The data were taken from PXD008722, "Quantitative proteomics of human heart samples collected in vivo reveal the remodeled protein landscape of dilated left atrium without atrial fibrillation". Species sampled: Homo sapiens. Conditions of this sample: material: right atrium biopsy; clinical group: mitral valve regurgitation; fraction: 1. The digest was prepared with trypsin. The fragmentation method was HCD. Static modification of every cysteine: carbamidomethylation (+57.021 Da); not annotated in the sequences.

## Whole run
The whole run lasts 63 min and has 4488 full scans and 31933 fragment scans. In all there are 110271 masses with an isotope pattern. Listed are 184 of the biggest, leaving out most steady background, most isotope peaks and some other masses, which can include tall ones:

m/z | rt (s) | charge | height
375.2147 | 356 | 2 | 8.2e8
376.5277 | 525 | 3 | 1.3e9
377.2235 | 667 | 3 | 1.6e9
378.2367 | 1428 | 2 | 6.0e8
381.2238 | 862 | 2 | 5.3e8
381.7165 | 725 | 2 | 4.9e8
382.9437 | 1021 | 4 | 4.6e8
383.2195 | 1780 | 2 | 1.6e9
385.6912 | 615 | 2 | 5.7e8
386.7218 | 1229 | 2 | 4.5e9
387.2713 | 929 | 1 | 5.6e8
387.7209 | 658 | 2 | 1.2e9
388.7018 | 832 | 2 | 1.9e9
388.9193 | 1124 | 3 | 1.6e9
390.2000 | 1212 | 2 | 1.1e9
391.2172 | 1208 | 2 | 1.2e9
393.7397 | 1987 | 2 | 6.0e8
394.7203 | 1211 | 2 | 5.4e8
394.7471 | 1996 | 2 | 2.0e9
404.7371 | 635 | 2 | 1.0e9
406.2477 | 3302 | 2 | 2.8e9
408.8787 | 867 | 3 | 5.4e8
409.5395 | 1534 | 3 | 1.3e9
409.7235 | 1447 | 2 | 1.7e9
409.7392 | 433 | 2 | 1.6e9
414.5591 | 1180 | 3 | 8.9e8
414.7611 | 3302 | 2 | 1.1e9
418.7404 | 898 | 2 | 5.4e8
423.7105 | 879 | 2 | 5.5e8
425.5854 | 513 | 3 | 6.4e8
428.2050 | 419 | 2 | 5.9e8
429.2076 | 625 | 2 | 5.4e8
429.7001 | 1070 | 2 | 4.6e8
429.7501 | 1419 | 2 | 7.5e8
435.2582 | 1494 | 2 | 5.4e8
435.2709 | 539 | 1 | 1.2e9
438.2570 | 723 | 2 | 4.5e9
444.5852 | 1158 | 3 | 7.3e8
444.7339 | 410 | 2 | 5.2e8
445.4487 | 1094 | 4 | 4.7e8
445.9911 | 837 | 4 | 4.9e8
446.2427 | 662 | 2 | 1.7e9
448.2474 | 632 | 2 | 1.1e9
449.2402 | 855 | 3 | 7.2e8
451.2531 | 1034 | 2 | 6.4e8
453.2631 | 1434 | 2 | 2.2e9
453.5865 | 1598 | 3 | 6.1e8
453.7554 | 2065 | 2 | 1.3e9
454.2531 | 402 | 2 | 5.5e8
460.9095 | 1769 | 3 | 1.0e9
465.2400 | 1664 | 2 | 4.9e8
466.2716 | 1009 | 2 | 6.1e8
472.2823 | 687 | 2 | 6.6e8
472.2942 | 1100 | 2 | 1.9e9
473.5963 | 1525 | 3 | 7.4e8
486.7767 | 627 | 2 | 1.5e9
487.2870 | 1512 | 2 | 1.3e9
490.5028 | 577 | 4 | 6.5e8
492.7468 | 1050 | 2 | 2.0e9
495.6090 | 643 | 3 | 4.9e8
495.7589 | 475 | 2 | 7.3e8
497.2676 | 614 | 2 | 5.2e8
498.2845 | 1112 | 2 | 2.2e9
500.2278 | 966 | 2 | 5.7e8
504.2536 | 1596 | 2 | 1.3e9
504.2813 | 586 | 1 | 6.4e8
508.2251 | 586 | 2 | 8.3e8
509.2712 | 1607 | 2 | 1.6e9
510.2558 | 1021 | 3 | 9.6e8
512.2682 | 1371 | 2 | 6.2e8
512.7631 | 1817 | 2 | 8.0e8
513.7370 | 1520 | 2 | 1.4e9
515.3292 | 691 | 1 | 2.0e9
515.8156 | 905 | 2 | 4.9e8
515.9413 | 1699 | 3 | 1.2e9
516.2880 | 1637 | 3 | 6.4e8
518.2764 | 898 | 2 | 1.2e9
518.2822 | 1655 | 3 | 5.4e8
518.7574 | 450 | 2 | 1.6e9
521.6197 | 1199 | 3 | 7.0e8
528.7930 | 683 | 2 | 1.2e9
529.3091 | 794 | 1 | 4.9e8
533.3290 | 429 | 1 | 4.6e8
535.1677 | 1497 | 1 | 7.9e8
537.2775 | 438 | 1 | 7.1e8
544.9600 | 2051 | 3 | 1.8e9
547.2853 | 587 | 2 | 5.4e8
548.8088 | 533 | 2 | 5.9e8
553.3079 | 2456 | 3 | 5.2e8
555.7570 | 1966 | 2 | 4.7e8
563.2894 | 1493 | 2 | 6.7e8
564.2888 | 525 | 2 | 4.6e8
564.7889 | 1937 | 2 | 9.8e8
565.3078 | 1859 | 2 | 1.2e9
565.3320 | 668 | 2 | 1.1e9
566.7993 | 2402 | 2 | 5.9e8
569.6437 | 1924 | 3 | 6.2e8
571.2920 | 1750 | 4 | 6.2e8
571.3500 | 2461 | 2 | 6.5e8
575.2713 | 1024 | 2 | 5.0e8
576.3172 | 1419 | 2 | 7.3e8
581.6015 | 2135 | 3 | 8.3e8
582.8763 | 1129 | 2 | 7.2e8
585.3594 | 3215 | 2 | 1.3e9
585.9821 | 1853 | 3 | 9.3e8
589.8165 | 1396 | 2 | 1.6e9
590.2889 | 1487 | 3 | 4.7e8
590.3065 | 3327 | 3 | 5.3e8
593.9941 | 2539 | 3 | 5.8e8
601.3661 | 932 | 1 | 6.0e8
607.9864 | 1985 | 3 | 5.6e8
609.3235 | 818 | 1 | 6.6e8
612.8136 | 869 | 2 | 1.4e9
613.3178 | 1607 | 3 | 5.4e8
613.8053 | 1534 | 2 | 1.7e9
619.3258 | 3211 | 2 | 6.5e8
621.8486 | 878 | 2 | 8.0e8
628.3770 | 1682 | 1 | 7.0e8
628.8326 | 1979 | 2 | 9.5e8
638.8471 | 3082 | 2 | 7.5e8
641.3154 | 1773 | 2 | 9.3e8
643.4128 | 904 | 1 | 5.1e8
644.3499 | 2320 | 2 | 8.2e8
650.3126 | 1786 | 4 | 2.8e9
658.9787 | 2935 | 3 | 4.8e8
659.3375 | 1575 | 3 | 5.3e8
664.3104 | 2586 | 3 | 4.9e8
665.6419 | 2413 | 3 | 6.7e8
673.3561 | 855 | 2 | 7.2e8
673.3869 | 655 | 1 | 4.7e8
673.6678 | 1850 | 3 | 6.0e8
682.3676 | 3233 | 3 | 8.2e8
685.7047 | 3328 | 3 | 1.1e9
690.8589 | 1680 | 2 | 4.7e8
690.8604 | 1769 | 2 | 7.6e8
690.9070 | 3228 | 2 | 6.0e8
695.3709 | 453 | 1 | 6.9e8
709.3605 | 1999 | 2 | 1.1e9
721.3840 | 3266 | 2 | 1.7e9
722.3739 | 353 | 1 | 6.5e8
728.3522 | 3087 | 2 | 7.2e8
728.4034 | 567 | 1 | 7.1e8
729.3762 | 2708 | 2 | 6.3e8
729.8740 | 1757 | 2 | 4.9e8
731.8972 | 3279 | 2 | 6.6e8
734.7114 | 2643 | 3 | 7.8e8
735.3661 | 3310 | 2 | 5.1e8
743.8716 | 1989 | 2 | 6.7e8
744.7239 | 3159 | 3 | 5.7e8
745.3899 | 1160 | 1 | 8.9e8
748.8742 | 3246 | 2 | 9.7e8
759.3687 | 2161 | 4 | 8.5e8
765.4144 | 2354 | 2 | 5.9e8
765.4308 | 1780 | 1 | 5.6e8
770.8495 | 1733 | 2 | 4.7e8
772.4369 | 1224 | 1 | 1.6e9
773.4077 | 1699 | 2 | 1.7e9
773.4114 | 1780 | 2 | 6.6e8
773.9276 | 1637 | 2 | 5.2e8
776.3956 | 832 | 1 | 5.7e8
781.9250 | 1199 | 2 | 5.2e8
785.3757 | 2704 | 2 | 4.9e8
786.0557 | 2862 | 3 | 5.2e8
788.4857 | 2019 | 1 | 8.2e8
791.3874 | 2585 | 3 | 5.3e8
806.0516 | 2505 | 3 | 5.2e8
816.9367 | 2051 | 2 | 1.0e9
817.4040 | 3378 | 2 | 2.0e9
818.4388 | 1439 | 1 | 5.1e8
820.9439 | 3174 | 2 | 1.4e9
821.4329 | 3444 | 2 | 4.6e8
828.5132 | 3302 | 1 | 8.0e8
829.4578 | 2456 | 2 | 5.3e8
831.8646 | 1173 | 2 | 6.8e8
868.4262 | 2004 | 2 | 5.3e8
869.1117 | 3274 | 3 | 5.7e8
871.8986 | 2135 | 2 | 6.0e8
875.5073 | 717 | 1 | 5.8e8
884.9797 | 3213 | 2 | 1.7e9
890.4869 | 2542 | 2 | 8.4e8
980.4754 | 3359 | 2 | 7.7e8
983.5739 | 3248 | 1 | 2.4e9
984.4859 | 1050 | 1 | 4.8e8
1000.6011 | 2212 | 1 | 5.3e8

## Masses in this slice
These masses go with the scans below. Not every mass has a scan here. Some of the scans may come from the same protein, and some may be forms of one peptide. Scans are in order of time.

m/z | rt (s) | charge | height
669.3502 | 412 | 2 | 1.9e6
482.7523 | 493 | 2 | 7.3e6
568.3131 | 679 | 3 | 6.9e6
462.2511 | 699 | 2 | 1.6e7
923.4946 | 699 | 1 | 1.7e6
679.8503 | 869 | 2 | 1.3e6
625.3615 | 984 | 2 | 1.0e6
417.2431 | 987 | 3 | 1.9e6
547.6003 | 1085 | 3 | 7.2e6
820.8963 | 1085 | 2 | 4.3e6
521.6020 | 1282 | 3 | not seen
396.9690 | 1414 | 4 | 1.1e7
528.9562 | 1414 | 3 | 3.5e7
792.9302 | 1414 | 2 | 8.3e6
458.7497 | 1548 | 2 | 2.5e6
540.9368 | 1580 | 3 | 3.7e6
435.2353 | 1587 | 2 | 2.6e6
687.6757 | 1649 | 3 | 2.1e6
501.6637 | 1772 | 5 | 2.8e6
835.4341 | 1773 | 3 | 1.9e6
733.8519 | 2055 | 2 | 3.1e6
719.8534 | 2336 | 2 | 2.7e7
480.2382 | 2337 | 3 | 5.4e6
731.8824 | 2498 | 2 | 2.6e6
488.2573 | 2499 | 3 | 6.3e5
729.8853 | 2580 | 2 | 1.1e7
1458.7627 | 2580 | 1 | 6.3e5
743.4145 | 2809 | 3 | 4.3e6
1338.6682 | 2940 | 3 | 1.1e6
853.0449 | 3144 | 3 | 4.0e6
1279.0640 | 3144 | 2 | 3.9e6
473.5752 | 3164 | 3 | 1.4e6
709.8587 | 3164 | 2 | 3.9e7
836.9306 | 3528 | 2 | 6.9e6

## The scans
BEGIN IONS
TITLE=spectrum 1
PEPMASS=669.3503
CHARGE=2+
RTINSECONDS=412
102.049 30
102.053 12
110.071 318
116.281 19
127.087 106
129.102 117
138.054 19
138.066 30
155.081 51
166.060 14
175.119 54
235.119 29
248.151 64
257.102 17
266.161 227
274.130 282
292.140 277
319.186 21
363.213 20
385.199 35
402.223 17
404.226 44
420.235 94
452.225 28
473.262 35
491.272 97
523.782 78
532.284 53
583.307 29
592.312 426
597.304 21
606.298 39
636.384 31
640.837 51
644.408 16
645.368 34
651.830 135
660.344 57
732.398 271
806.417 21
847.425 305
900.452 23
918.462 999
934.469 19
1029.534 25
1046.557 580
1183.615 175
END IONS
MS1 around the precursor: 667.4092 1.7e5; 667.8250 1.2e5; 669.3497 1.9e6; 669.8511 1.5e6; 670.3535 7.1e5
Likeliest peptide: GPHKADSIQGTAR, confident
Protein: Tenascin-X (TNXB, P22105) (or a close relative)
Ion assignments:
- 918.462: y9
- 1046.557: y10
- 592.312: y11²⁺
- 110.071: imm(H)
- 847.425: y8
- 274.130: b3-H2O
- 292.140: b3
- 732.398: y7
- 266.161: internal HK
- 1183.615: y11
- 127.087: a2
- 491.272: b5
- 420.235: b4
- 523.782: y10²⁺
- 660.344: p-H2O²⁺
- 175.119: y1
- 532.284: y5
- 640.837: y12²⁺
- 155.081: b2
- 404.226: y4
- 606.298: b6
- 473.262: b5-H2O
- 645.368: y6
- 235.119: internal PH
- 583.307: y11-H2O²⁺
- 452.225: internal HKAD
- 1029.534: y10-NH3
- 900.452: y9-H2O
- 806.417: b8
- 363.213: internal PHK
- 934.469: b9
- 402.223: b4-H2O

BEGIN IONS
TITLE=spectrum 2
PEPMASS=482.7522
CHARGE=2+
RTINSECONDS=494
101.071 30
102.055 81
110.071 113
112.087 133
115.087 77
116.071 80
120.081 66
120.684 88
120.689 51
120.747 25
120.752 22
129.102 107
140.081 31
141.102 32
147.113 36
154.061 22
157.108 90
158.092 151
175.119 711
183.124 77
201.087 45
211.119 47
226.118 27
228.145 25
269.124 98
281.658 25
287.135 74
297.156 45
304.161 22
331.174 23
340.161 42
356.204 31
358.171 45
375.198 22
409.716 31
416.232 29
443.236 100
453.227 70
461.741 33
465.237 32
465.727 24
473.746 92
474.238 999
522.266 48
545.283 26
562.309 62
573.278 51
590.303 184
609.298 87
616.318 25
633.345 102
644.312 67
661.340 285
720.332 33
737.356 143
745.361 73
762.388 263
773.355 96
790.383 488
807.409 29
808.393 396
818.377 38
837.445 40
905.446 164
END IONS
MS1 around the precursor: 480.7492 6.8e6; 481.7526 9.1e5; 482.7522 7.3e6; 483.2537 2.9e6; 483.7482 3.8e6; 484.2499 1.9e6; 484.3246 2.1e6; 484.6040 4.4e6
Likeliest peptide: RAQSFAER, confident
Protein: Phosphoribosyl pyrophosphate synthase-associated protein 2 (PRPSAP2, O60256)
Ion assignments:
- 474.238: p-NH3²⁺
- 175.119: y1
- 790.383: b7
- 808.393: y7
- 661.340: b6
- 762.388: a7
- 590.303: b5
- 158.092: y1-NH3
- 737.356: y6
- 112.087: imm(R-NH3)
- 633.345: a6
- 443.236: b4
- 773.355: b7-NH3
- 473.746: p-H2O²⁺
- 157.108: y1-H2O
- 609.298: y5
- 102.055: imm(E)
- 287.135: y2-NH3
- 644.312: b6-NH3
- 120.081: imm(F)
- 562.309: a5
- 573.278: b5-NH3
- 522.266: y4
- 211.119: b2-NH3
- 201.087: internal AE
- 358.171: y3-NH3
- 720.332: y6-NH3
- 356.204: b3
- 101.071: imm(Q)
- 228.145: b2
- 331.174: b6²⁺
- 375.198: y3
- 304.161: y2

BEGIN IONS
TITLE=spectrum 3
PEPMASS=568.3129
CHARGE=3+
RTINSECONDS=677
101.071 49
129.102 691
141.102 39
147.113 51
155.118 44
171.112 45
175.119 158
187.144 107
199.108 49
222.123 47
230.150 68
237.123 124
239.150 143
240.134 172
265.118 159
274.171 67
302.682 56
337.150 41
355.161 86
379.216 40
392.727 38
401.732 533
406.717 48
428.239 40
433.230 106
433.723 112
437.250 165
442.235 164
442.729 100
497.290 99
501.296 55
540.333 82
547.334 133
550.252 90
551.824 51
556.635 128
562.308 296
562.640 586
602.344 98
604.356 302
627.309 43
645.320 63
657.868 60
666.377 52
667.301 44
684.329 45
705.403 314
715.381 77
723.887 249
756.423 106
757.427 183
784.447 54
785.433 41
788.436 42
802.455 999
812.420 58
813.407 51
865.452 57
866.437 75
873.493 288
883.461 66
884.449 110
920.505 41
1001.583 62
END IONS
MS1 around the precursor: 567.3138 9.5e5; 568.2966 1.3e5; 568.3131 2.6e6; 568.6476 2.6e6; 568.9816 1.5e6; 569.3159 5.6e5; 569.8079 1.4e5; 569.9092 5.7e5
Likeliest peptide: not identified

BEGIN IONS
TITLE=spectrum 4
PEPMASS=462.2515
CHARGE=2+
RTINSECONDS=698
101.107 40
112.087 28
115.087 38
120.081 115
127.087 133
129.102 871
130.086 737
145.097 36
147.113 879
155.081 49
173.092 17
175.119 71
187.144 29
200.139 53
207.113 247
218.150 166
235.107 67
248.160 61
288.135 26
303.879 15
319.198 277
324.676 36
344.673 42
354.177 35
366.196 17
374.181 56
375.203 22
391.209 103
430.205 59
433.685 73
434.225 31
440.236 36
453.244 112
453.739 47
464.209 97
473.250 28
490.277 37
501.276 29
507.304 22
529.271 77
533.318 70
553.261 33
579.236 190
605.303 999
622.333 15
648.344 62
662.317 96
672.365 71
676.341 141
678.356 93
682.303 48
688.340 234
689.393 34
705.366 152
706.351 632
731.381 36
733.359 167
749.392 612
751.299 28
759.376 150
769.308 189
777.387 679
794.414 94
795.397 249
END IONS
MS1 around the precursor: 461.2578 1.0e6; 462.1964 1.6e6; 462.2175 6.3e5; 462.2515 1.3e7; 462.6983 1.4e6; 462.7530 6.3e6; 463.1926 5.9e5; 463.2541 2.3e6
Likeliest peptide: SFRVDTAK, confident
Protein: Iron-sulfur cluster co-chaperone protein HscB (HSCB, Q8IWL3)
Ion assignments:
- 605.303: b5
- 147.113: y1
- 129.102: y1-H2O
- 130.086: y1-NH3
- 777.387: b7
- 706.351: b6
- 749.392: a7
- 319.198: y3
- 207.113: a2
- 688.340: b6-H2O
- 218.150: y2
- 759.376: b7-H2O
- 120.081: imm(F)
- 453.244: p-H2O²⁺
- 391.209: b3
- 678.356: a6
- 672.365: y6-NH3
- 235.107: b2
- 374.181: b3-NH3
- 200.139: y2-H2O
- 155.081: internal TA-H2O
- 453.739: p-NH3²⁺
- 344.673: b6-H2O²⁺
- 101.107: imm(K)
- 490.277: b4
- 145.097: internal TA-CO
- 689.393: y6
- 434.225: y4
- 473.250: b4-NH3
- 112.087: imm(R-NH3)
- 173.092: internal TA

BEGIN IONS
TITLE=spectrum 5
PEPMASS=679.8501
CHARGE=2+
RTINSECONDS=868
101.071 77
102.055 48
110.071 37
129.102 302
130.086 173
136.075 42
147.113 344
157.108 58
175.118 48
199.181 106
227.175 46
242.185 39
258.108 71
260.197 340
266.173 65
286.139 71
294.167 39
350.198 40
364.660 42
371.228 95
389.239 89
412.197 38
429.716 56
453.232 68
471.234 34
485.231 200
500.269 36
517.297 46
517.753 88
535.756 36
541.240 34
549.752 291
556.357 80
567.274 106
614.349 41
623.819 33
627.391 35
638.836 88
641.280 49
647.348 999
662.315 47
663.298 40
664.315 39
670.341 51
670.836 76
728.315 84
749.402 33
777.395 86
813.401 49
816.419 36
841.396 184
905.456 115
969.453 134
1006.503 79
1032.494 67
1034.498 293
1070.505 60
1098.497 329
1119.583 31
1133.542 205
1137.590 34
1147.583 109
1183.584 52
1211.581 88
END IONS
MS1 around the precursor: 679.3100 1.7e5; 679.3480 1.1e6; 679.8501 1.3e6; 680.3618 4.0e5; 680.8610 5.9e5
Likeliest peptide: RHM(ox)EASLQELK with an M+1 precursor, confident
Protein: Insulin-like growth factor-binding protein 5 (IGFBP5, P24593)
Ion assignments:
- 647.348: p-CH4SO²⁺
- 147.113: y1
- 260.197: y2
- 1098.497: b9
- 129.102: y1-H2O
- 1034.498: b9-CH4SO
- 549.752: b9²⁺
- 485.231: b8²⁺
- 841.396: b7
- 130.086: y1-NH3
- 969.453: b8
- 905.456: b8-CH4SO
- 1147.583: b10-CH4SO
- 371.228: y3-H2O
- 389.239: y3
- 1211.581: b10
- 777.395: b7-CH4SO
- 728.315: b6
- 101.071: imm(Q)
- 670.836: p-NH3²⁺
- 258.108: internal QE
- 266.173: a2
- 1070.505: a9
- 1183.584: y10-H2O
- 670.341: p-H2O²⁺
- 641.280: b5
- 813.401: a7
- 102.055: imm(E)
- 517.297: y4
- 364.660: b6²⁺
- 242.185: y2-H2O
- 294.167: b2
- 664.315: b6-CH4SO
- 412.197: b7-H2O²⁺
- 110.071: imm(H)
- 500.269: y4-NH3
- 541.240: b9-NH3²⁺
- 1137.590: y10-CH4SO

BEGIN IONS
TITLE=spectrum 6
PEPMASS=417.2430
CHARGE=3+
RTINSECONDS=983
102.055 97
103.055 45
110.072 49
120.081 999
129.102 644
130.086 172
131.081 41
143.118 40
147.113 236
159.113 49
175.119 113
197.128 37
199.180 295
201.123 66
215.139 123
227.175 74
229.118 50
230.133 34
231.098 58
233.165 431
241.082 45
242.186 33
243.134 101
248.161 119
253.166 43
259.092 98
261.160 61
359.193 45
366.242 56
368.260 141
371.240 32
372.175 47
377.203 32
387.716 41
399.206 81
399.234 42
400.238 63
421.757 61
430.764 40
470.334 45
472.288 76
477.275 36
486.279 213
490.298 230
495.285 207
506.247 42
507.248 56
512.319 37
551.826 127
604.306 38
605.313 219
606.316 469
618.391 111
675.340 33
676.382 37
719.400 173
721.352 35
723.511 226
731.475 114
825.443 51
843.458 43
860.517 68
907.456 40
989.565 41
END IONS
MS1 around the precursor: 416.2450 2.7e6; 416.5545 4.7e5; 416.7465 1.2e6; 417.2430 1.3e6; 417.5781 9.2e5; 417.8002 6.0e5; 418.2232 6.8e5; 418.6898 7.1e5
Likeliest peptide: FIEELKGGTKK, confident
Protein: Protein OS-9 (OS9, Q13438)
Ion assignments:
- 120.081: imm(F)
- 129.102: y1-H2O
- 233.165: a2
- 147.113: y1
- 490.298: y5
- 486.279: y9-H2O²⁺
- 495.285: y9²⁺
- 130.086: y1-NH3
- 551.826: y10²⁺
- 215.139: internal IE-CO
- 731.475: y7
- 618.391: y6
- 243.134: internal IE
- 259.092: internal EE
- 102.055: imm(E)
- 472.288: y5-H2O
- 860.517: y8
- 421.757: y8-H2O²⁺
- 261.160: b2
- 231.098: internal EE-CO
- 366.242: y7²⁺
- 372.175: internal IEE
- 241.082: internal EE-H2O
- 989.565: y9
- 430.764: y8²⁺
- 242.186: internal LK

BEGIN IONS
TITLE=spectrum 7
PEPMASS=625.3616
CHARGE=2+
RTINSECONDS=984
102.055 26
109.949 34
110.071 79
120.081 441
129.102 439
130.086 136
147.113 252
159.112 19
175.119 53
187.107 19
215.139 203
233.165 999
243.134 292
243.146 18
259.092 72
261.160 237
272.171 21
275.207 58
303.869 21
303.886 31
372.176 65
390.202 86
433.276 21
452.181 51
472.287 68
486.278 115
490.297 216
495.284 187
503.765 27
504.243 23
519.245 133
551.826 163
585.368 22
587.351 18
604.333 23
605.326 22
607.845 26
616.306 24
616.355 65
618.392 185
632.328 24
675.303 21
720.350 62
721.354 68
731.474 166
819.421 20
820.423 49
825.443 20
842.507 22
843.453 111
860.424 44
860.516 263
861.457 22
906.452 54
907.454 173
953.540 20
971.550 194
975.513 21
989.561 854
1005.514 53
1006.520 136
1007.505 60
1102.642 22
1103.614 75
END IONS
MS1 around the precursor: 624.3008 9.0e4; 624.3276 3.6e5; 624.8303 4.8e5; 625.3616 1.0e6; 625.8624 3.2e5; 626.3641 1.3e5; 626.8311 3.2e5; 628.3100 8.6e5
Same neutral mass as scan 6, at another charge and at about the same time. Shared peaks include scan 6's y1, y5, y6, y7, y8, y9, y9²⁺ and y10²⁺.
Likeliest peptide: FIEELKGGTKK, confident
Protein: Protein OS-9 (OS9, Q13438)
Ion assignments:
- 233.165: a2
- 989.561: y9
- 120.081: imm(F)
- 129.102: y1-H2O
- 243.134: internal IE
- 860.516: y8
- 147.113: y1
- 261.160: b2
- 490.297: y5
- 215.139: internal IE-CO
- 971.550: y9-H2O
- 495.284: y9²⁺
- 618.392: y6
- 731.474: y7
- 551.826: y10²⁺
- 130.086: y1-NH3
- 519.245: b4
- 486.278: y9-H2O²⁺
- 390.202: b3
- 1103.614: b10
- 259.092: internal EE
- 472.287: y5-H2O
- 372.176: internal IEE
- 616.355: p-H2O²⁺
- 275.207: y2
- 102.055: imm(E)
- 632.328: b5
- 604.333: a5
- 1102.642: y10
- 842.507: y8-H2O
- 433.276: y4
- 975.513: b9
- 243.146: b2-H2O

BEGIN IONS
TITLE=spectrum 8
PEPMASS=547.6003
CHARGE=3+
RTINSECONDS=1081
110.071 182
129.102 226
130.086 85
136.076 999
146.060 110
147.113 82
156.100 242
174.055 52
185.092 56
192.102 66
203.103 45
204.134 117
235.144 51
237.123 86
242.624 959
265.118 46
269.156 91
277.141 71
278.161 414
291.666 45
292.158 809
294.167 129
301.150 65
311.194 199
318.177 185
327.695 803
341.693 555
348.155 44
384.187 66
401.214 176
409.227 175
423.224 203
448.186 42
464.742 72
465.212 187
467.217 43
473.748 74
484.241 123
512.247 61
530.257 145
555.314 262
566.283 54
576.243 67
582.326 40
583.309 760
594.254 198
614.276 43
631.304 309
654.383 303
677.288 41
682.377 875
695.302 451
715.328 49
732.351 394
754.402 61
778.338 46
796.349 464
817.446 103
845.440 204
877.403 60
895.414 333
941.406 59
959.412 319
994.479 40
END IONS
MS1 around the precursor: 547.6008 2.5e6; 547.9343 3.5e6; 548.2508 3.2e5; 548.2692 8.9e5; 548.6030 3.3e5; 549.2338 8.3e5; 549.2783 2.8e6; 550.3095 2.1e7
Likeliest peptide: HRW(kyn)VVYTTEM(ox)NGK, probable
Protein: NADH dehydrogenase [ubiquinone] 1 alpha subcomplex subunit 12 (NDUFA12, Q9UI09)
Ion assignments:
- 136.076: imm(Y)
- 242.624: b3²⁺
- 682.377: b5
- 292.158: b4²⁺
- 583.309: b4
- 341.693: b5²⁺
- 796.349: y7
- 695.302: y6
- 732.351: y7-CH4SO
- 895.414: y8-CH4SO
- 959.412: y8
- 631.304: y6-CH4SO
- 654.383: a5
- 555.314: a4
- 129.102: y1-H2O
- 845.440: b6
- 423.224: b6²⁺
- 594.254: y5
- 465.212: y4
- 318.177: y3
- 110.071: imm(H)
- 401.214: y4-CH4SO
- 530.257: y5-CH4SO
- 294.167: b2
- 484.241: b3
- 204.134: y2
- 817.446: a6
- 237.123: internal YT-CO
- 130.086: y1-NH3
- 147.113: y1
- 473.748: b7²⁺
- 464.742: b7-H2O²⁺
- 277.141: b2-NH3
- 576.243: y5-H2O
- 301.150: y3-NH3
- 941.406: y8-H2O
- 185.092: internal TT-H2O
- 566.283: b4-NH3
- 265.118: internal YT
- 778.338: y7-H2O
- 203.103: internal TT
- 348.155: y6²⁺
- 467.217: b3-NH3
- 448.186: y4-NH3
- 677.288: y6-H2O
- 994.479: y9-CH4SO

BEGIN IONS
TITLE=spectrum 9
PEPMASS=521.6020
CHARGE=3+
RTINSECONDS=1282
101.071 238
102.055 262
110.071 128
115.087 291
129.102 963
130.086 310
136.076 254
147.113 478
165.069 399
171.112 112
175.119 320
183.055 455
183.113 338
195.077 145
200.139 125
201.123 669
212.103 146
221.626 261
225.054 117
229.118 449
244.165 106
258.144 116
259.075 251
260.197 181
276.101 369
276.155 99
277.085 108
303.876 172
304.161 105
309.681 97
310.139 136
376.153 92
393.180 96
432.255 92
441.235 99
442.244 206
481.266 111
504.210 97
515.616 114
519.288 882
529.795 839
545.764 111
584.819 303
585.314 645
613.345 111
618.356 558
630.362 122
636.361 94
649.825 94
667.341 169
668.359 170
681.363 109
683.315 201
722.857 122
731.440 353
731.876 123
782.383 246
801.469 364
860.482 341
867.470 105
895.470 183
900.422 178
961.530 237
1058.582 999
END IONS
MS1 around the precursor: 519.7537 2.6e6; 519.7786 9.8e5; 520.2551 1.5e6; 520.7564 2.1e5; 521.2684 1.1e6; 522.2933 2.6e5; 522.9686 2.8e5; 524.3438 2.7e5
Likeliest peptide: VEM(ox)QPTELVSKER with an M+1 precursor, confident
Protein: Band 4.1-like protein 2 (EPB41L2, O43491)
Ion assignments:
- 1058.582: y9
- 519.288: y4
- 529.795: y9²⁺
- 201.123: a2
- 585.314: y10-NH3²⁺
- 618.356: y5
- 229.118: b2
- 276.101: internal M(ox)Q
- 731.440: y6
- 860.482: y7
- 175.119: y1
- 584.819: y10-H2O²⁺
- 102.055: imm(E)
- 259.075: internal EM(ox)-H2O
- 101.071: imm(Q)
- 961.530: y8
- 667.341: y11²⁺
- 722.857: y12-H2O²⁺
- 258.144: internal KE
- 481.266: y8²⁺
- 277.085: internal EM(ox)
- 304.161: y2
- 441.235: internal PTEL
- 309.681: y5²⁺
- 504.210: b4
- 376.153: b3
- 432.255: y3

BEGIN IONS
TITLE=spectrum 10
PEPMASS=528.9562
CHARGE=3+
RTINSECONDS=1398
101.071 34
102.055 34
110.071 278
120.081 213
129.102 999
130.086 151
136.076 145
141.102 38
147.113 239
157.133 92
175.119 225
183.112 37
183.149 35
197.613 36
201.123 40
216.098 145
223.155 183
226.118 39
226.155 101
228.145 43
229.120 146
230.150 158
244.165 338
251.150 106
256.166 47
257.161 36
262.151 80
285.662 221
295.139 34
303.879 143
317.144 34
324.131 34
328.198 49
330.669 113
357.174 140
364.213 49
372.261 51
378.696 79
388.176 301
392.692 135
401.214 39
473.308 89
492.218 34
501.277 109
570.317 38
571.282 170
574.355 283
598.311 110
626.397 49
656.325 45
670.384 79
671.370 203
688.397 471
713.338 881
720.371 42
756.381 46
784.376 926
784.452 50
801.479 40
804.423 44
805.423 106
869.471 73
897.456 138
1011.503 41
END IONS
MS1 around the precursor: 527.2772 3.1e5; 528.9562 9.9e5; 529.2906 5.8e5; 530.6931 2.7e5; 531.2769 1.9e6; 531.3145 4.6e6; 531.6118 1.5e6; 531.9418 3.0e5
Likeliest peptide: ARCPLDALNTTKPK, confident
Protein: 5'-AMP-activated protein kinase catalytic subunit alpha-2 (PRKAA2, P54646)
Ion assignments:
- 129.102: y1-H2O
- 784.376: b7
- 713.338: b6
- 688.397: y6
- 244.165: y2
- 388.176: b3
- 574.355: y5
- 147.113: y1
- 671.370: y6-NH3
- 230.150: internal TK
- 130.086: y1-NH3
- 229.120: internal LD
- 216.098: internal NT
- 357.174: b6²⁺
- 897.456: b8
- 392.692: b7²⁺
- 598.311: b5
- 226.155: y2-H2O
- 473.308: y4
- 670.384: y6-H2O
- 869.471: a8
- 372.261: y3
- 784.452: y7-NH3
- 756.381: a7
- 228.145: b2
- 1011.503: b9
- 201.123: internal LD-CO
- 801.479: y7
- 570.317: a5
- 317.144: internal NTT

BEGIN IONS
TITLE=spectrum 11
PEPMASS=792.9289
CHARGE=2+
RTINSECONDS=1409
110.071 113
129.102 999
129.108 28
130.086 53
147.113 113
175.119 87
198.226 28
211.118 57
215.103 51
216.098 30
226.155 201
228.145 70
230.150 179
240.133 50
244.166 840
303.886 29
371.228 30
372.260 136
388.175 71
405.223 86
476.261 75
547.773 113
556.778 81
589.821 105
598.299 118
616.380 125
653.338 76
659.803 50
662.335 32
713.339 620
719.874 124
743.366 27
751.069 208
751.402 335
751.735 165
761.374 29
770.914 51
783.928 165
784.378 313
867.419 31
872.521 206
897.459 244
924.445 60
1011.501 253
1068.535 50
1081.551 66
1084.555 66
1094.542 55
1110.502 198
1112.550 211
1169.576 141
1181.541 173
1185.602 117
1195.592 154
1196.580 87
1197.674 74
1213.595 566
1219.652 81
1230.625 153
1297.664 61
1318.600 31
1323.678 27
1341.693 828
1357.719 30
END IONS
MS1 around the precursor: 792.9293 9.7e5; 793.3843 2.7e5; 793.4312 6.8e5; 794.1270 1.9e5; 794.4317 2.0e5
The same neutral mass as scan 10, in a different charge state and at about the same time. Shared peaks include that scan's b3, b6, b7, b8, b9, y1, y2 and y3.
Likeliest peptide: ARCPLDALNTTKPK, confident
Protein: 5'-AMP-activated protein kinase catalytic subunit alpha-2 (PRKAA2, P54646)
Ion assignments:
- 129.102: y1-H2O
- 244.166: y2
- 1341.693: b12
- 713.339: b6
- 1213.595: b11
- 784.378: b7
- 1011.501: b9
- 897.459: b8
- 1112.550: b10
- 872.521: y8
- 226.155: y2-H2O
- 230.150: internal TK
- 783.928: p-H2O²⁺
- 1195.592: b11-H2O
- 372.260: y3
- 719.874: b13²⁺
- 598.299: b11-H2O²⁺
- 1185.602: a11
- 147.113: y1
- 547.773: b10-H2O²⁺
- 1196.580: b11-NH3
- 556.778: b10²⁺
- 1197.674: y11
- 388.175: b3
- 228.145: b2
- 1084.555: a10
- 211.118: b2-NH3
- 1094.542: b10-H2O
- 130.086: y1-NH3
- 216.098: internal NT
- 1357.719: y12
- 1323.678: b12-H2O

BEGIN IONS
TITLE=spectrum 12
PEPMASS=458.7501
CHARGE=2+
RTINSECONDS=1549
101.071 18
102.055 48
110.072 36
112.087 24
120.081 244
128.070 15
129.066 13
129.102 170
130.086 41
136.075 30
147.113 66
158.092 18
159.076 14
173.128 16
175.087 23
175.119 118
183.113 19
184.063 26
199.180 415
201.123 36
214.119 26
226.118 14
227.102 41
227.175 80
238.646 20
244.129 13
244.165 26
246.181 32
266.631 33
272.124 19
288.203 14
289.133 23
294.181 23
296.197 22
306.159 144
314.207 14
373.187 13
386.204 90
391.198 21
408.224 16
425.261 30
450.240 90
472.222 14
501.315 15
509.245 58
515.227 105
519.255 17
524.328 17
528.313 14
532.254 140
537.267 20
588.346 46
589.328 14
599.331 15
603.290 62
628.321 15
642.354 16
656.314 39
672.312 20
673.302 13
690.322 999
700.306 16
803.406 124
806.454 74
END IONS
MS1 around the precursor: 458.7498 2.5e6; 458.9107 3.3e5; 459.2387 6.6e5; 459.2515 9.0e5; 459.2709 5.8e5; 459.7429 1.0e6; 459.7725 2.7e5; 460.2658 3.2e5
Likeliest peptide: IISAPEMR, confident
Protein: Insulin-like growth factor-binding protein 5 (IGFBP5, P24593)
Ion assignments:
- 690.322: y6
- 199.180: a2
- 306.159: y2
- 532.254: y4
- 803.406: y7
- 175.119: y1
- 515.227: y4-NH3
- 450.240: p-NH3²⁺
- 227.175: b2
- 603.290: y5
- 102.055: imm(E)
- 227.102: internal PE
- 201.123: internal IS
- 266.631: y4²⁺
- 112.087: imm(R-NH3)
- 289.133: y2-NH3
- 296.197: b3-H2O
- 672.312: y6-H2O
- 183.113: internal IS-H2O
- 158.092: y1-NH3
- 173.128: internal IS-CO
- 314.207: b3
- 159.076: internal SA
- 673.302: y6-NH3

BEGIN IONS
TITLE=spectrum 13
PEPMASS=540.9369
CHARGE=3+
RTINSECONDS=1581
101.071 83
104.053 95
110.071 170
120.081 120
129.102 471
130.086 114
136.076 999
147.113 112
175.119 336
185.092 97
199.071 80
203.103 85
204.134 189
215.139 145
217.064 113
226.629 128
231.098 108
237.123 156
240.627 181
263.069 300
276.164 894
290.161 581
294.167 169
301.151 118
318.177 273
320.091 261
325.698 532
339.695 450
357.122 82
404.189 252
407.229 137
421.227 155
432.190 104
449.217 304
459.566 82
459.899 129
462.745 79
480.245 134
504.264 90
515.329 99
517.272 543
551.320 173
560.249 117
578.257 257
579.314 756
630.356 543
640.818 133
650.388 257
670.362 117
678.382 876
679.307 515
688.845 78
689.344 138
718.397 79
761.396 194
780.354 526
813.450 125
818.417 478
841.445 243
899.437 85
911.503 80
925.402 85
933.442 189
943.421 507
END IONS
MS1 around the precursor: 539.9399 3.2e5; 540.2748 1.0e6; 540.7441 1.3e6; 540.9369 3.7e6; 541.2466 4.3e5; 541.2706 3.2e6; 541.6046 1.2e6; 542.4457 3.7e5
Against scan 8, the neutral mass is about 19.99 Da lighter. Recurring here: scan 8's b2, y1, y2 and y3.
Likeliest peptide: HRWVVYTTEMNGK, confident
Protein: NADH dehydrogenase [ubiquinone] 1 alpha subcomplex subunit 12 (NDUFA12, Q9UI09)
Ion assignments:
- 136.076: imm(Y)
- 678.382: b5
- 579.314: b4
- 290.161: b4²⁺
- 780.354: y7
- 679.307: y6
- 943.421: y8
- 129.102: y1-H2O
- 339.695: b5²⁺
- 449.217: y4
- 318.177: y3
- 650.388: a5
- 578.257: y5
- 841.445: b6
- 204.134: y2
- 240.627: b3²⁺
- 551.320: a4
- 110.071: imm(H)
- 294.167: b2
- 421.227: b6²⁺
- 480.245: b3
- 813.450: a6
- 301.151: y3-NH3
- 560.249: y5-H2O
- 130.086: y1-NH3
- 147.113: y1
- 231.098: internal TE
- 432.190: y4-NH3
- 185.092: internal TT-H2O
- 104.053: imm(M)
- 925.402: y8-H2O
- 203.103: internal TT
- 462.745: b7-H2O²⁺

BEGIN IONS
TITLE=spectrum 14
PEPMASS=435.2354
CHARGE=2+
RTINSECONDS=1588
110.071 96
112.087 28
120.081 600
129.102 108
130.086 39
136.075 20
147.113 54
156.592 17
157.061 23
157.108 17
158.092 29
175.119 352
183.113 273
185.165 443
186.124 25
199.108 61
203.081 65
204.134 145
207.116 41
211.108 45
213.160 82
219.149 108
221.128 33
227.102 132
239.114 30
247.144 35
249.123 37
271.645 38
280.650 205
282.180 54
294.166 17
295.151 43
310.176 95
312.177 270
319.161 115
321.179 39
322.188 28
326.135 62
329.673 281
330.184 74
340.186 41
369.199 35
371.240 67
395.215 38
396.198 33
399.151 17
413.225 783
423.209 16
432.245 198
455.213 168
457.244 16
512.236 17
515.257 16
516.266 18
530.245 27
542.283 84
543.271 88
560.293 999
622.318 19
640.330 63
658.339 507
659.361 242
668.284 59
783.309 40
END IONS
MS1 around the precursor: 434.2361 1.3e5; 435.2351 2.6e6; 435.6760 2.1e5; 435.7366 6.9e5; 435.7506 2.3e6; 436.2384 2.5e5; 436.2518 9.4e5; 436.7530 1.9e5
Likeliest peptide: (pyro)-QVVFTHR, confident
Protein: Tenascin-X (TNXB, P22105)
Ion assignments:
- 560.293: y4
- 413.225: y3
- 120.081: imm(F)
- 175.119: y1
- 183.113: a2
- 312.177: y2
- 659.361: y5
- 280.650: y4²⁺
- 219.149: internal VF-CO
- 110.071: imm(H)
- 310.176: b3
- 543.271: y4-NH3
- 542.283: y4-H2O
- 330.184: y5²⁺
- 282.180: a3
- 211.108: b2
- 295.151: y2-NH3
- 321.179: y5-H2O²⁺
- 271.645: y4-H2O²⁺
- 395.215: y3-H2O
- 249.123: internal FT
- 247.144: internal VF
- 221.128: internal FT-CO
- 396.198: y3-NH3
- 239.114: internal TH
- 158.092: y1-NH3
- 112.087: imm(R-NH3)
- 157.108: y1-H2O
- 294.166: y2-H2O
- 457.244: b4

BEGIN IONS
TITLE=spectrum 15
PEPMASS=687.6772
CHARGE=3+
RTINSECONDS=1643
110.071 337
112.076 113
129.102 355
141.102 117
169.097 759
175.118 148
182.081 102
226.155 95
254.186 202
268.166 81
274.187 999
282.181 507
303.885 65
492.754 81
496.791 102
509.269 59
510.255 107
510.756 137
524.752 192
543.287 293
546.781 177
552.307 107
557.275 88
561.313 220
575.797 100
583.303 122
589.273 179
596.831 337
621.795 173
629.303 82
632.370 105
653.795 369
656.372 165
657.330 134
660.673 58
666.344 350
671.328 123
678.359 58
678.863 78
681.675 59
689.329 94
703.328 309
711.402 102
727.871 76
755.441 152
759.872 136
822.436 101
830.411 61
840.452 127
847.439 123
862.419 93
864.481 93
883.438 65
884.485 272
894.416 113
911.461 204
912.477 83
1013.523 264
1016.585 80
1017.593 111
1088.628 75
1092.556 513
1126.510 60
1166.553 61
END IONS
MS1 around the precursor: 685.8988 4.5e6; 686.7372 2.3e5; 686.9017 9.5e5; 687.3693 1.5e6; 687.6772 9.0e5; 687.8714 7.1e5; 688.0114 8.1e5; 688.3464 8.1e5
Likeliest peptide: M(ox)RVPEGPGAHEEVLPGDVR, confident
Protein: Tenascin-X (TNXB, P22105)
Ion assignments:
- 274.187: y2
- 653.795: b12²⁺
- 666.344: p-CH4SO³⁺
- 110.071: imm(H)
- 703.328: b13²⁺
- 543.287: y5
- 884.485: y8
- 1013.523: y9
- 524.752: b10²⁺
- 589.273: b11²⁺
- 656.372: y6
- 755.441: y7
- 175.118: y1
- 759.872: b14²⁺
- 847.439: b9-CH4SO
- 894.416: b17²⁺
- 575.797: y10²⁺
- 629.303: b5
- 268.166: internal LPG
- 681.675: p-H2O³⁺

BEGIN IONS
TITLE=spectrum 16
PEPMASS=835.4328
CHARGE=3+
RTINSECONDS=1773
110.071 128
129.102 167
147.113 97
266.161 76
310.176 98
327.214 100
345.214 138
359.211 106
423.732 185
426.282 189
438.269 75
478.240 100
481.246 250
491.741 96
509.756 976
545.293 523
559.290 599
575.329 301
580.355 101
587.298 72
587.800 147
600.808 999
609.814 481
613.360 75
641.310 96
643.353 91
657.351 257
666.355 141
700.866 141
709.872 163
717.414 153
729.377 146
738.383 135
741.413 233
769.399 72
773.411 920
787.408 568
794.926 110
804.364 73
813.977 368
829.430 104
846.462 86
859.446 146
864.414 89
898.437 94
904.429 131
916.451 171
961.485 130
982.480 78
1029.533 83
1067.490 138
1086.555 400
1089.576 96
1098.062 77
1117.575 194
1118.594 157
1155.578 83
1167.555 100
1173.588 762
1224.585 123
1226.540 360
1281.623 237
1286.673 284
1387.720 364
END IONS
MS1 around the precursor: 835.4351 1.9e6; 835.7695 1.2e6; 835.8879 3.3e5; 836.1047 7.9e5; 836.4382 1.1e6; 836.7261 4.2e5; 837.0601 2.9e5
Likeliest peptide: AVRVPGHEDGVTISGLEPDHKYK, confident
Protein: Tenascin-X (TNXB, P22105)
Ion assignments:
- 600.808: b12-H2O²⁺
- 509.756: b10²⁺
- 1173.588: y10
- 559.290: b11²⁺
- 787.408: y6
- 609.814: b12²⁺
- 1086.555: y9
- 1387.720: y12
- 575.329: y4
- 1286.673: y11
- 657.351: b13-H2O²⁺
- 481.246: b9²⁺
- 1117.575: b11
- 426.282: b4
- 423.732: b8²⁺
- 916.451: y7
- 129.102: y1-H2O
- 709.872: b14²⁺
- 717.414: b7
- 729.377: b15-H2O²⁺
- 859.446: b17²⁺
- 666.355: b13²⁺
- 700.866: b14-H2O²⁺
- 738.383: b15²⁺
- 961.485: b9
- 110.071: imm(H)
- 794.926: b16²⁺
- 359.211: b7²⁺
- 829.430: p-H2O³⁺
- 580.355: b6
- 327.214: b3
- 478.240: internal PDHK
- 310.176: y2
- 147.113: y1
- 1089.576: a11
- 898.437: y7-H2O
- 846.462: b8
- 1029.533: y8
- 1155.578: y10-H2O
- 982.480: y18-H2O²⁺
- 1098.062: b21²⁺
- 266.161: internal HK
- 438.269: y3
- 769.399: y6-H2O
- 587.298: y10²⁺

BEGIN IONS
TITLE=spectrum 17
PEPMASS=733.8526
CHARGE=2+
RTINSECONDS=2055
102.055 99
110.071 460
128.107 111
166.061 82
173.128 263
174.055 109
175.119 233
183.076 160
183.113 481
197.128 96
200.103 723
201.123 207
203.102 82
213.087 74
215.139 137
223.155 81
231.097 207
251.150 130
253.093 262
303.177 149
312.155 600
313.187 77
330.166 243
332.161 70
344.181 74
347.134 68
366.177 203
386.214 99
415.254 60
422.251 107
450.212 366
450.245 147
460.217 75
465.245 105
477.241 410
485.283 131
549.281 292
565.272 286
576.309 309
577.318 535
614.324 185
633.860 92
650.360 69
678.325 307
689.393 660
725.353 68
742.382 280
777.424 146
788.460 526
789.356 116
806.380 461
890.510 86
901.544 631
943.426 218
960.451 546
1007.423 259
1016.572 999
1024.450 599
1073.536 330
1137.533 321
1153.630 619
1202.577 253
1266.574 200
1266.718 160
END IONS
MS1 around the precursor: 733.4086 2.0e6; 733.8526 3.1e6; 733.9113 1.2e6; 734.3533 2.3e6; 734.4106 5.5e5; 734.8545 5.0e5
Likeliest peptide: VTEIW(diox)QEVM(ox)QR, probable
Protein: Extracellular superoxide dismutase [Cu-Zn] (SOD3, P08294)
Ion assignments:
- 312.155: b3-H2O
- 1024.450: y7
- 960.451: y7-CH4SO
- 183.113: b2-H2O
- 806.380: y6
- 450.212: y3
- 1073.536: y8-CH4SO
- 1137.533: y8
- 678.325: y5
- 549.281: y4
- 742.382: y6-CH4SO
- 173.128: a2
- 1007.423: y7-NH3
- 1202.577: y9-CH4SO
- 330.166: b3
- 175.119: y1
- 201.123: b2
- 1266.574: y9
- 614.324: y5-CH4SO
- 303.177: y2
- 485.283: y4-CH4SO
- 789.356: y6-NH3
- 102.055: imm(E)
- 386.214: y3-CH4SO
- 460.217: internal IW(diox)Q
- 344.181: internal TEI

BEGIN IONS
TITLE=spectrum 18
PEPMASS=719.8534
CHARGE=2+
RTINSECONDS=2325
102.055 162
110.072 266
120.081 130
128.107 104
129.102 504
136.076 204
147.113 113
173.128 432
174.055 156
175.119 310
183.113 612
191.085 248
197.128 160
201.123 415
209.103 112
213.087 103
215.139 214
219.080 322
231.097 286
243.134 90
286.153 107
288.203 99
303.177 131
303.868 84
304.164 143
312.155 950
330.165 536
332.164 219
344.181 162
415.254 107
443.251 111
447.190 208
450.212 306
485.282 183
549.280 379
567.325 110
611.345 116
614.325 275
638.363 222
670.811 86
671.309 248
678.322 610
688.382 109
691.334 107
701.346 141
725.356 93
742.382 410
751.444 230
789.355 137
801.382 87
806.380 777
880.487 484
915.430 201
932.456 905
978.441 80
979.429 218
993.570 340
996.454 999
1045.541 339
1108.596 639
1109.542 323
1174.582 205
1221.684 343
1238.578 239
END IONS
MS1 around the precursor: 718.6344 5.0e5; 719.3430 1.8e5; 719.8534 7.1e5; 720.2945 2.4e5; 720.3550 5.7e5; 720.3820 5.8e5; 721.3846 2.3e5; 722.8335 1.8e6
Compared with scan 17, the neutral mass is about 28.00 Da lighter. Shared peaks include that scan's b2, b3, y1, y2, y3, y4, y5 and y6. Moved by the same mass: scan 17's y7 to 996.454, y8 to 1109.542, y9 to 1238.578.
Likeliest peptide: VTEIW(kyn)QEVM(ox)QR, probable
Protein: Extracellular superoxide dismutase [Cu-Zn] (SOD3, P08294)
Ion assignments:
- 996.454: y7
- 312.155: b3-H2O
- 932.456: y7-CH4SO
- 806.380: y6
- 183.113: b2-H2O
- 678.322: y5
- 330.165: b3
- 173.128: a2
- 201.123: b2
- 742.382: y6-CH4SO
- 549.280: y4
- 1045.541: y8-CH4SO
- 1109.542: y8
- 175.119: y1
- 450.212: y3
- 231.097: internal TE
- 614.325: y5-CH4SO
- 1238.578: y9
- 979.429: y7-NH3
- 215.139: internal EI-CO
- 1174.582: y9-CH4SO
- 485.282: y4-CH4SO
- 344.181: internal TEI
- 102.055: imm(E)
- 304.164: internal IW(kyn)
- 789.355: y6-NH3
- 303.177: y2
- 443.251: b4
- 286.153: y2-NH3
- 415.254: a4
- 213.087: internal TE-H2O
- 243.134: internal EI
- 978.441: y7-H2O

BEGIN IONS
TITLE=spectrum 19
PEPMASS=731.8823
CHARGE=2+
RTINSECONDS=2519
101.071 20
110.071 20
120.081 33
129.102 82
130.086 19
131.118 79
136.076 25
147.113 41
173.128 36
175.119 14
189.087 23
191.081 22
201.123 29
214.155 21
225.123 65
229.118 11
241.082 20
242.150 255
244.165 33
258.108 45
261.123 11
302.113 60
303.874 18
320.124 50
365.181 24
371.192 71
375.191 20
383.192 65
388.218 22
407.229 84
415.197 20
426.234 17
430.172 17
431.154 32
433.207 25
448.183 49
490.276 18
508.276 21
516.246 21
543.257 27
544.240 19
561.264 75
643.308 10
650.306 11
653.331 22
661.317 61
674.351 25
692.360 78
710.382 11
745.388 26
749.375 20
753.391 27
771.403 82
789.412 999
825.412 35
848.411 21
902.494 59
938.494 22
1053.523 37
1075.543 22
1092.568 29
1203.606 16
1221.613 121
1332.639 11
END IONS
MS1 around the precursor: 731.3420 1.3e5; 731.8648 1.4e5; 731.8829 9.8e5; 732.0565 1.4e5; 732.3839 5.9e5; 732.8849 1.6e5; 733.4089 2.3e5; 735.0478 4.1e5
Likeliest peptide: IQEW(kyn)IPPSTPYK, probable
Protein: NADH dehydrogenase [ubiquinone] 1 alpha subcomplex subunit 12 (NDUFA12, Q9UI09)
Ion assignments:
- 789.412: y7
- 242.150: b2
- 1221.613: y10
- 407.229: y3
- 771.403: b6
- 129.102: y1-H2O
- 692.360: y6
- 561.264: b4
- 371.192: b3
- 225.123: b2-NH3
- 383.192: internal PPST
- 302.113: internal EW(kyn)-H2O
- 902.494: y8
- 320.124: internal EW(kyn)
- 448.183: internal QEW(kyn)
- 258.108: internal QE
- 147.113: y1
- 1092.568: y9
- 543.257: b4-H2O
- 753.391: b6-H2O
- 136.076: imm(Y)
- 433.207: internal EW(kyn)I
- 674.351: b5
- 189.087: internal ST
- 1075.543: y9-NH3
- 508.276: y4
- 214.155: a2
- 415.197: internal EW(kyn)I-H2O
- 101.071: imm(Q)
- 130.086: y1-NH3
- 544.240: b4-NH3
- 430.172: internal QEW(kyn)-H2O
- 1203.606: y10-H2O
- 261.123: internal PY
- 1332.639: y11-NH3
- 643.308: internal PPSTPY

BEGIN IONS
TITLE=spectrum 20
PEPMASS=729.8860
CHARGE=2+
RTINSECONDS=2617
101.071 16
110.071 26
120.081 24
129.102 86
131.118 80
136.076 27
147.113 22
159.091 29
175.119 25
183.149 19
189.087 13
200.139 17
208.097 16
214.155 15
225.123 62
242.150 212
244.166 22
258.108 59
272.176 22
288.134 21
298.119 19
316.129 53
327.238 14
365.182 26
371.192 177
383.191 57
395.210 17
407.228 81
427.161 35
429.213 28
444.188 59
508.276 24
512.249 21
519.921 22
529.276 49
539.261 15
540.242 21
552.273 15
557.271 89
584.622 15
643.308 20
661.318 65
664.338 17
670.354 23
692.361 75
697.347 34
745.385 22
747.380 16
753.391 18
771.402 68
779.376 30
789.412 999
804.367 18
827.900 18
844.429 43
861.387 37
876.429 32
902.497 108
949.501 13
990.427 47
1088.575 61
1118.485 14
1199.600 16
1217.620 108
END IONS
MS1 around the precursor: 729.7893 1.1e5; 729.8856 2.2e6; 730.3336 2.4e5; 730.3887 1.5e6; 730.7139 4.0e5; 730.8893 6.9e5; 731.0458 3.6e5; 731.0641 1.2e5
Against scan 19, the neutral mass is about 3.99 Da lighter. Recurring here: scan 19's b2, b3, y1, y3, y4, y6, y7 and y8. Moved by the same mass: that scan's b4 to 557.271, b5 to 670.354, y9 to 1088.575, y10 to 1217.620.
Likeliest peptide: IQEWIPPSTPYK, confident
Protein: NADH dehydrogenase [ubiquinone] 1 alpha subcomplex subunit 12 (NDUFA12, Q9UI09)
Ion assignments:
- 789.412: y7
- 242.150: b2
- 371.192: b3
- 1217.620: y10
- 902.497: y8
- 557.271: b4
- 129.102: y1-H2O
- 407.228: y3
- 692.361: y6
- 771.402: y7-H2O
- 225.123: b2-NH3
- 1088.575: y9
- 258.108: internal QE
- 444.188: internal QEW
- 383.191: internal PPST
- 316.129: internal EW
- 529.276: a4
- 159.091: imm(W)
- 429.213: internal EWI
- 136.076: imm(Y)
- 508.276: y4
- 670.354: b5
- 147.113: y1
- 540.242: b4-NH3
- 288.134: internal EW-CO
- 643.308: internal PPSTPY
- 298.119: internal EW-H2O
- 664.338: y11-H2O²⁺
- 395.210: y7²⁺
- 101.071: imm(Q)
- 1199.600: y10-H2O
- 539.261: b4-H2O
- 214.155: a2
- 189.087: internal ST

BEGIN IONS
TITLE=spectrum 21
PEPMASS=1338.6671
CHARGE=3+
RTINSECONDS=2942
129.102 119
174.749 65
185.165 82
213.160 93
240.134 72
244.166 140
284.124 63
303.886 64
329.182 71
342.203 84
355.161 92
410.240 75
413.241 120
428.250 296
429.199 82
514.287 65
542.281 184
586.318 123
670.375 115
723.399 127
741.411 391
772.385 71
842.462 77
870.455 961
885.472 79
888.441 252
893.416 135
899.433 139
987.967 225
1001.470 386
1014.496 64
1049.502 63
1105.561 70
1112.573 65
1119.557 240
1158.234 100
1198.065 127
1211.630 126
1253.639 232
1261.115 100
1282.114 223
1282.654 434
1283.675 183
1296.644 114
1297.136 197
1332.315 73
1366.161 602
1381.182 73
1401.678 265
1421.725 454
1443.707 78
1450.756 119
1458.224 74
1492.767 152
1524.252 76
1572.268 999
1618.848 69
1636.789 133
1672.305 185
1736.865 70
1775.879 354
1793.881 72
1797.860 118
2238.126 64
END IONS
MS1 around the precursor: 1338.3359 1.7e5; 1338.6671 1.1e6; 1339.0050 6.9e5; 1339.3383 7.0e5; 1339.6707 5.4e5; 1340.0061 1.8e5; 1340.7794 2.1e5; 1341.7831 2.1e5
Likeliest peptide: no peptide assigned

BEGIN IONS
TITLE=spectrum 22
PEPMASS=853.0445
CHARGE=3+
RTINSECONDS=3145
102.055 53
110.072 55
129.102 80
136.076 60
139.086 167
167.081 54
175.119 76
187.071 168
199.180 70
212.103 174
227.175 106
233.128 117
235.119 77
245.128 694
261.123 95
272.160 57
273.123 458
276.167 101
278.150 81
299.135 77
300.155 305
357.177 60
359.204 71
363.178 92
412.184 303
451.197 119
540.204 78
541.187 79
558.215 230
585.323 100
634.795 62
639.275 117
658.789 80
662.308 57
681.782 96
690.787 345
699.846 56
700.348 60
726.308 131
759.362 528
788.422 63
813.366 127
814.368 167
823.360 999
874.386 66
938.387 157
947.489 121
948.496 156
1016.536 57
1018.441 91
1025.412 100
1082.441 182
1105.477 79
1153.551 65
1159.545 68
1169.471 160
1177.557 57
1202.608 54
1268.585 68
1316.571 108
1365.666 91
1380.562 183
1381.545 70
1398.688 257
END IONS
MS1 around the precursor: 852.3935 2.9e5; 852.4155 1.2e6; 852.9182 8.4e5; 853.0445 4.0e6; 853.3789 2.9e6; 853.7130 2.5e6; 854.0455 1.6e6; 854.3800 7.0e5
Likeliest peptide: GELLGCFGLTEPNSGSDPSSM(ox)ETR, confident
Protein: Glutaryl-CoA dehydrogenase, mitochondrial (GCDH, Q92947)
Ion assignments:
- 823.360: y7
- 759.362: y7-CH4SO
- 690.787: y13²⁺
- 300.155: b3
- 412.184: y7²⁺
- 558.215: internal PNSGSD
- 1380.562: y13
- 1082.441: y10
- 212.103: internal PN
- 187.071: b2
- 1169.471: y11
- 938.387: y8
- 726.308: y6
- 639.275: y5
- 1316.571: y13-CH4SO
- 227.175: internal LL
- 276.167: y2
- 1025.412: y9
- 681.782: y13-H2O²⁺
- 1018.441: y10-CH4SO
- 658.789: y13-CH4SO²⁺
- 1105.477: y11-CH4SO
- 299.135: internal PNS
- 175.119: y1
- 199.180: internal LL-CO
- 1159.545: b11-H2O
- 874.386: y8-CH4SO
- 662.308: y6-CH4SO
- 1177.557: b11
- 272.160: a3
- 102.055: imm(E)

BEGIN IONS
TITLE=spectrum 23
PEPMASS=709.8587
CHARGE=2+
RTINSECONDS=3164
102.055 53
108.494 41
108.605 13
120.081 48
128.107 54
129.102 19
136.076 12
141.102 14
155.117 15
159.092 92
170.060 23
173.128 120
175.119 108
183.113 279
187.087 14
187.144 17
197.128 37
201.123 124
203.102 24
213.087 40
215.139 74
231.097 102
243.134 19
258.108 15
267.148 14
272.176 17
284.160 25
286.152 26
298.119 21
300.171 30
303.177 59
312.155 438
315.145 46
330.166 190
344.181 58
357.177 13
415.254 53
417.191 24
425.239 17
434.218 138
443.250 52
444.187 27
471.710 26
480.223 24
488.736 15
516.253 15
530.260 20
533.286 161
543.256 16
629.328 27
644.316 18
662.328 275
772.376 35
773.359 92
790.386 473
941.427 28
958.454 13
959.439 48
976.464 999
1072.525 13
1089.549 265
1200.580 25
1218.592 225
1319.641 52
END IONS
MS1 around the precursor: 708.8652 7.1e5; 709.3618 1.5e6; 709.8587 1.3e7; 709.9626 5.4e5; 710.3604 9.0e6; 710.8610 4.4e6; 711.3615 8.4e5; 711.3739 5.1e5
Against scan 18, this peptide measures about 19.99 Da lighter. Shared peaks include that scan's b2, b3, b4, y1 and y2. Moved by the same mass: that scan's y7 to 976.464, y8 to 1089.549, y9 to 1218.592.
Likeliest peptide: VTEIWQEVMQR, confident
Protein: Extracellular superoxide dismutase [Cu-Zn] (SOD3, P08294)
Ion assignments:
- 976.464: y7
- 790.386: y6
- 312.155: b3-H2O
- 183.113: b2-H2O
- 662.328: y5
- 1089.549: y8
- 1218.592: y9
- 330.166: b3
- 533.286: y4
- 434.218: y3
- 201.123: b2
- 173.128: a2
- 175.119: y1
- 231.097: internal TE
- 773.359: y6-NH3
- 159.092: imm(W)
- 215.139: internal EI-CO
- 303.177: y2
- 344.181: internal TEI
- 415.254: a4
- 102.055: imm(E)
- 443.250: b4
- 1319.641: y10
- 959.439: y7-NH3
- 315.145: internal WQ
- 213.087: internal TE-H2O
- 772.376: y6-H2O
- 300.171: internal IW
- 629.328: b5
- 444.187: internal WQE
- 286.152: y2-NH3
- 1200.580: y9-H2O
- 203.102: internal TE-CO
- 417.191: y3-NH3
- 480.223: y7-NH3²⁺
- 530.260: internal TEIW
- 243.134: internal EI
- 644.316: y5-H2O
- 425.239: b4-H2O
- 272.176: internal IW-CO
- 543.256: internal WQEV
- 258.108: internal QE
- 488.736: y7²⁺
- 958.454: y7-H2O
- 1072.525: y8-NH3
- 357.177: internal QEV

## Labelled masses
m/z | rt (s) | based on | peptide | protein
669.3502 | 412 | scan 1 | GPHKADSIQGTAR | TNXB (or a close relative)
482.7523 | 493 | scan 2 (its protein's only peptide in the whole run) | RAQSFAER | PRPSAP2 (rests on one peptide)
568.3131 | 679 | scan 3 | no label | -
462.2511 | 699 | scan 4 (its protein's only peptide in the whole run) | SFRVDTAK | HSCB (rests on one peptide)
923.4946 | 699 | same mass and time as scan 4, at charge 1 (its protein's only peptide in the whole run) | SFRVDTAK | HSCB (rests on one peptide)
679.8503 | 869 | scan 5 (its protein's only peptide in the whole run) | RHM(ox)EASLQELK with an M+1 precursor | IGFBP5 (rests on one peptide)
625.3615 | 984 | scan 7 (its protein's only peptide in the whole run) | FIEELKGGTKK | OS9 (rests on one peptide)
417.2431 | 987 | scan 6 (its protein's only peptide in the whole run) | FIEELKGGTKK | OS9 (rests on one peptide)
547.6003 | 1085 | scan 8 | HRW(kyn)VVYTTEM(ox)NGK | NDUFA12
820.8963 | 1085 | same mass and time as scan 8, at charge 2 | HRW(kyn)VVYTTEM(ox)NGK | NDUFA12
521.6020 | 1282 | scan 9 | VEM(ox)QPTELVSKER with an M+1 precursor | EPB41L2
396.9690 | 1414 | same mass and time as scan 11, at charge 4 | ARCPLDALNTTKPK | PRKAA2
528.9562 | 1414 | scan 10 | ARCPLDALNTTKPK | PRKAA2
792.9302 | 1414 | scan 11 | ARCPLDALNTTKPK | PRKAA2
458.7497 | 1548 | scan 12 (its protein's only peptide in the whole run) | IISAPEMR | IGFBP5 (rests on one peptide)
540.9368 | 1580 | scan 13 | HRWVVYTTEMNGK | NDUFA12
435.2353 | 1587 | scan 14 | (pyro)-QVVFTHR | TNXB
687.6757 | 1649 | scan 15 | M(ox)RVPEGPGAHEEVLPGDVR | TNXB
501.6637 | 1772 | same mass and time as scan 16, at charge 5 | AVRVPGHEDGVTISGLEPDHKYK | TNXB
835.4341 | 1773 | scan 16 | AVRVPGHEDGVTISGLEPDHKYK | TNXB
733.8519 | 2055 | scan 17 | VTEIW(diox)QEVM(ox)QR | SOD3
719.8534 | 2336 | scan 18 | VTEIW(kyn)QEVM(ox)QR | SOD3
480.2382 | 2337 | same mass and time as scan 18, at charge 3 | VTEIW(kyn)QEVM(ox)QR | SOD3
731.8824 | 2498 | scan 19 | IQEW(kyn)IPPSTPYK | NDUFA12
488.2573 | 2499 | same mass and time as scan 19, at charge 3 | IQEW(kyn)IPPSTPYK | NDUFA12
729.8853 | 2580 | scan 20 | IQEWIPPSTPYK | NDUFA12
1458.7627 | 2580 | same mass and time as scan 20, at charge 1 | IQEWIPPSTPYK | NDUFA12
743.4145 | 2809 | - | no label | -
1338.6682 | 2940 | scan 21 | no label | -
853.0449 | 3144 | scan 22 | GELLGCFGLTEPNSGSDPSSM(ox)ETR | GCDH
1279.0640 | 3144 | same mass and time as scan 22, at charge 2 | GELLGCFGLTEPNSGSDPSSM(ox)ETR | GCDH
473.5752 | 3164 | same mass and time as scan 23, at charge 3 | VTEIWQEVMQR | SOD3
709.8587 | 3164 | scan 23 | VTEIWQEVMQR | SOD3
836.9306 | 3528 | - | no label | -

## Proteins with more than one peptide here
- Scans 1, 14, 15 and 16: 4 peptides of Tenascin-X (TNXB, P22105). These scans cover residues 70-76, 995-1013, 2237-2259 and 3738-3750 of its 4244 residues. 1 of the peptides could also come from a close relative.
- Scans 5 and 12: 2 peptides of Insulin-like growth factor-binding protein 5 (IGFBP5, P24593). These scans cover residues 177-184 and 194-204 of its 272 residues.
- Scans 8, 13, 19 and 20: 2 peptides of NADH dehydrogenase [ubiquinone] 1 alpha subcomplex subunit 12 (NDUFA12, Q9UI09). These scans cover residues 59-71 and 134-145 of its 145 residues.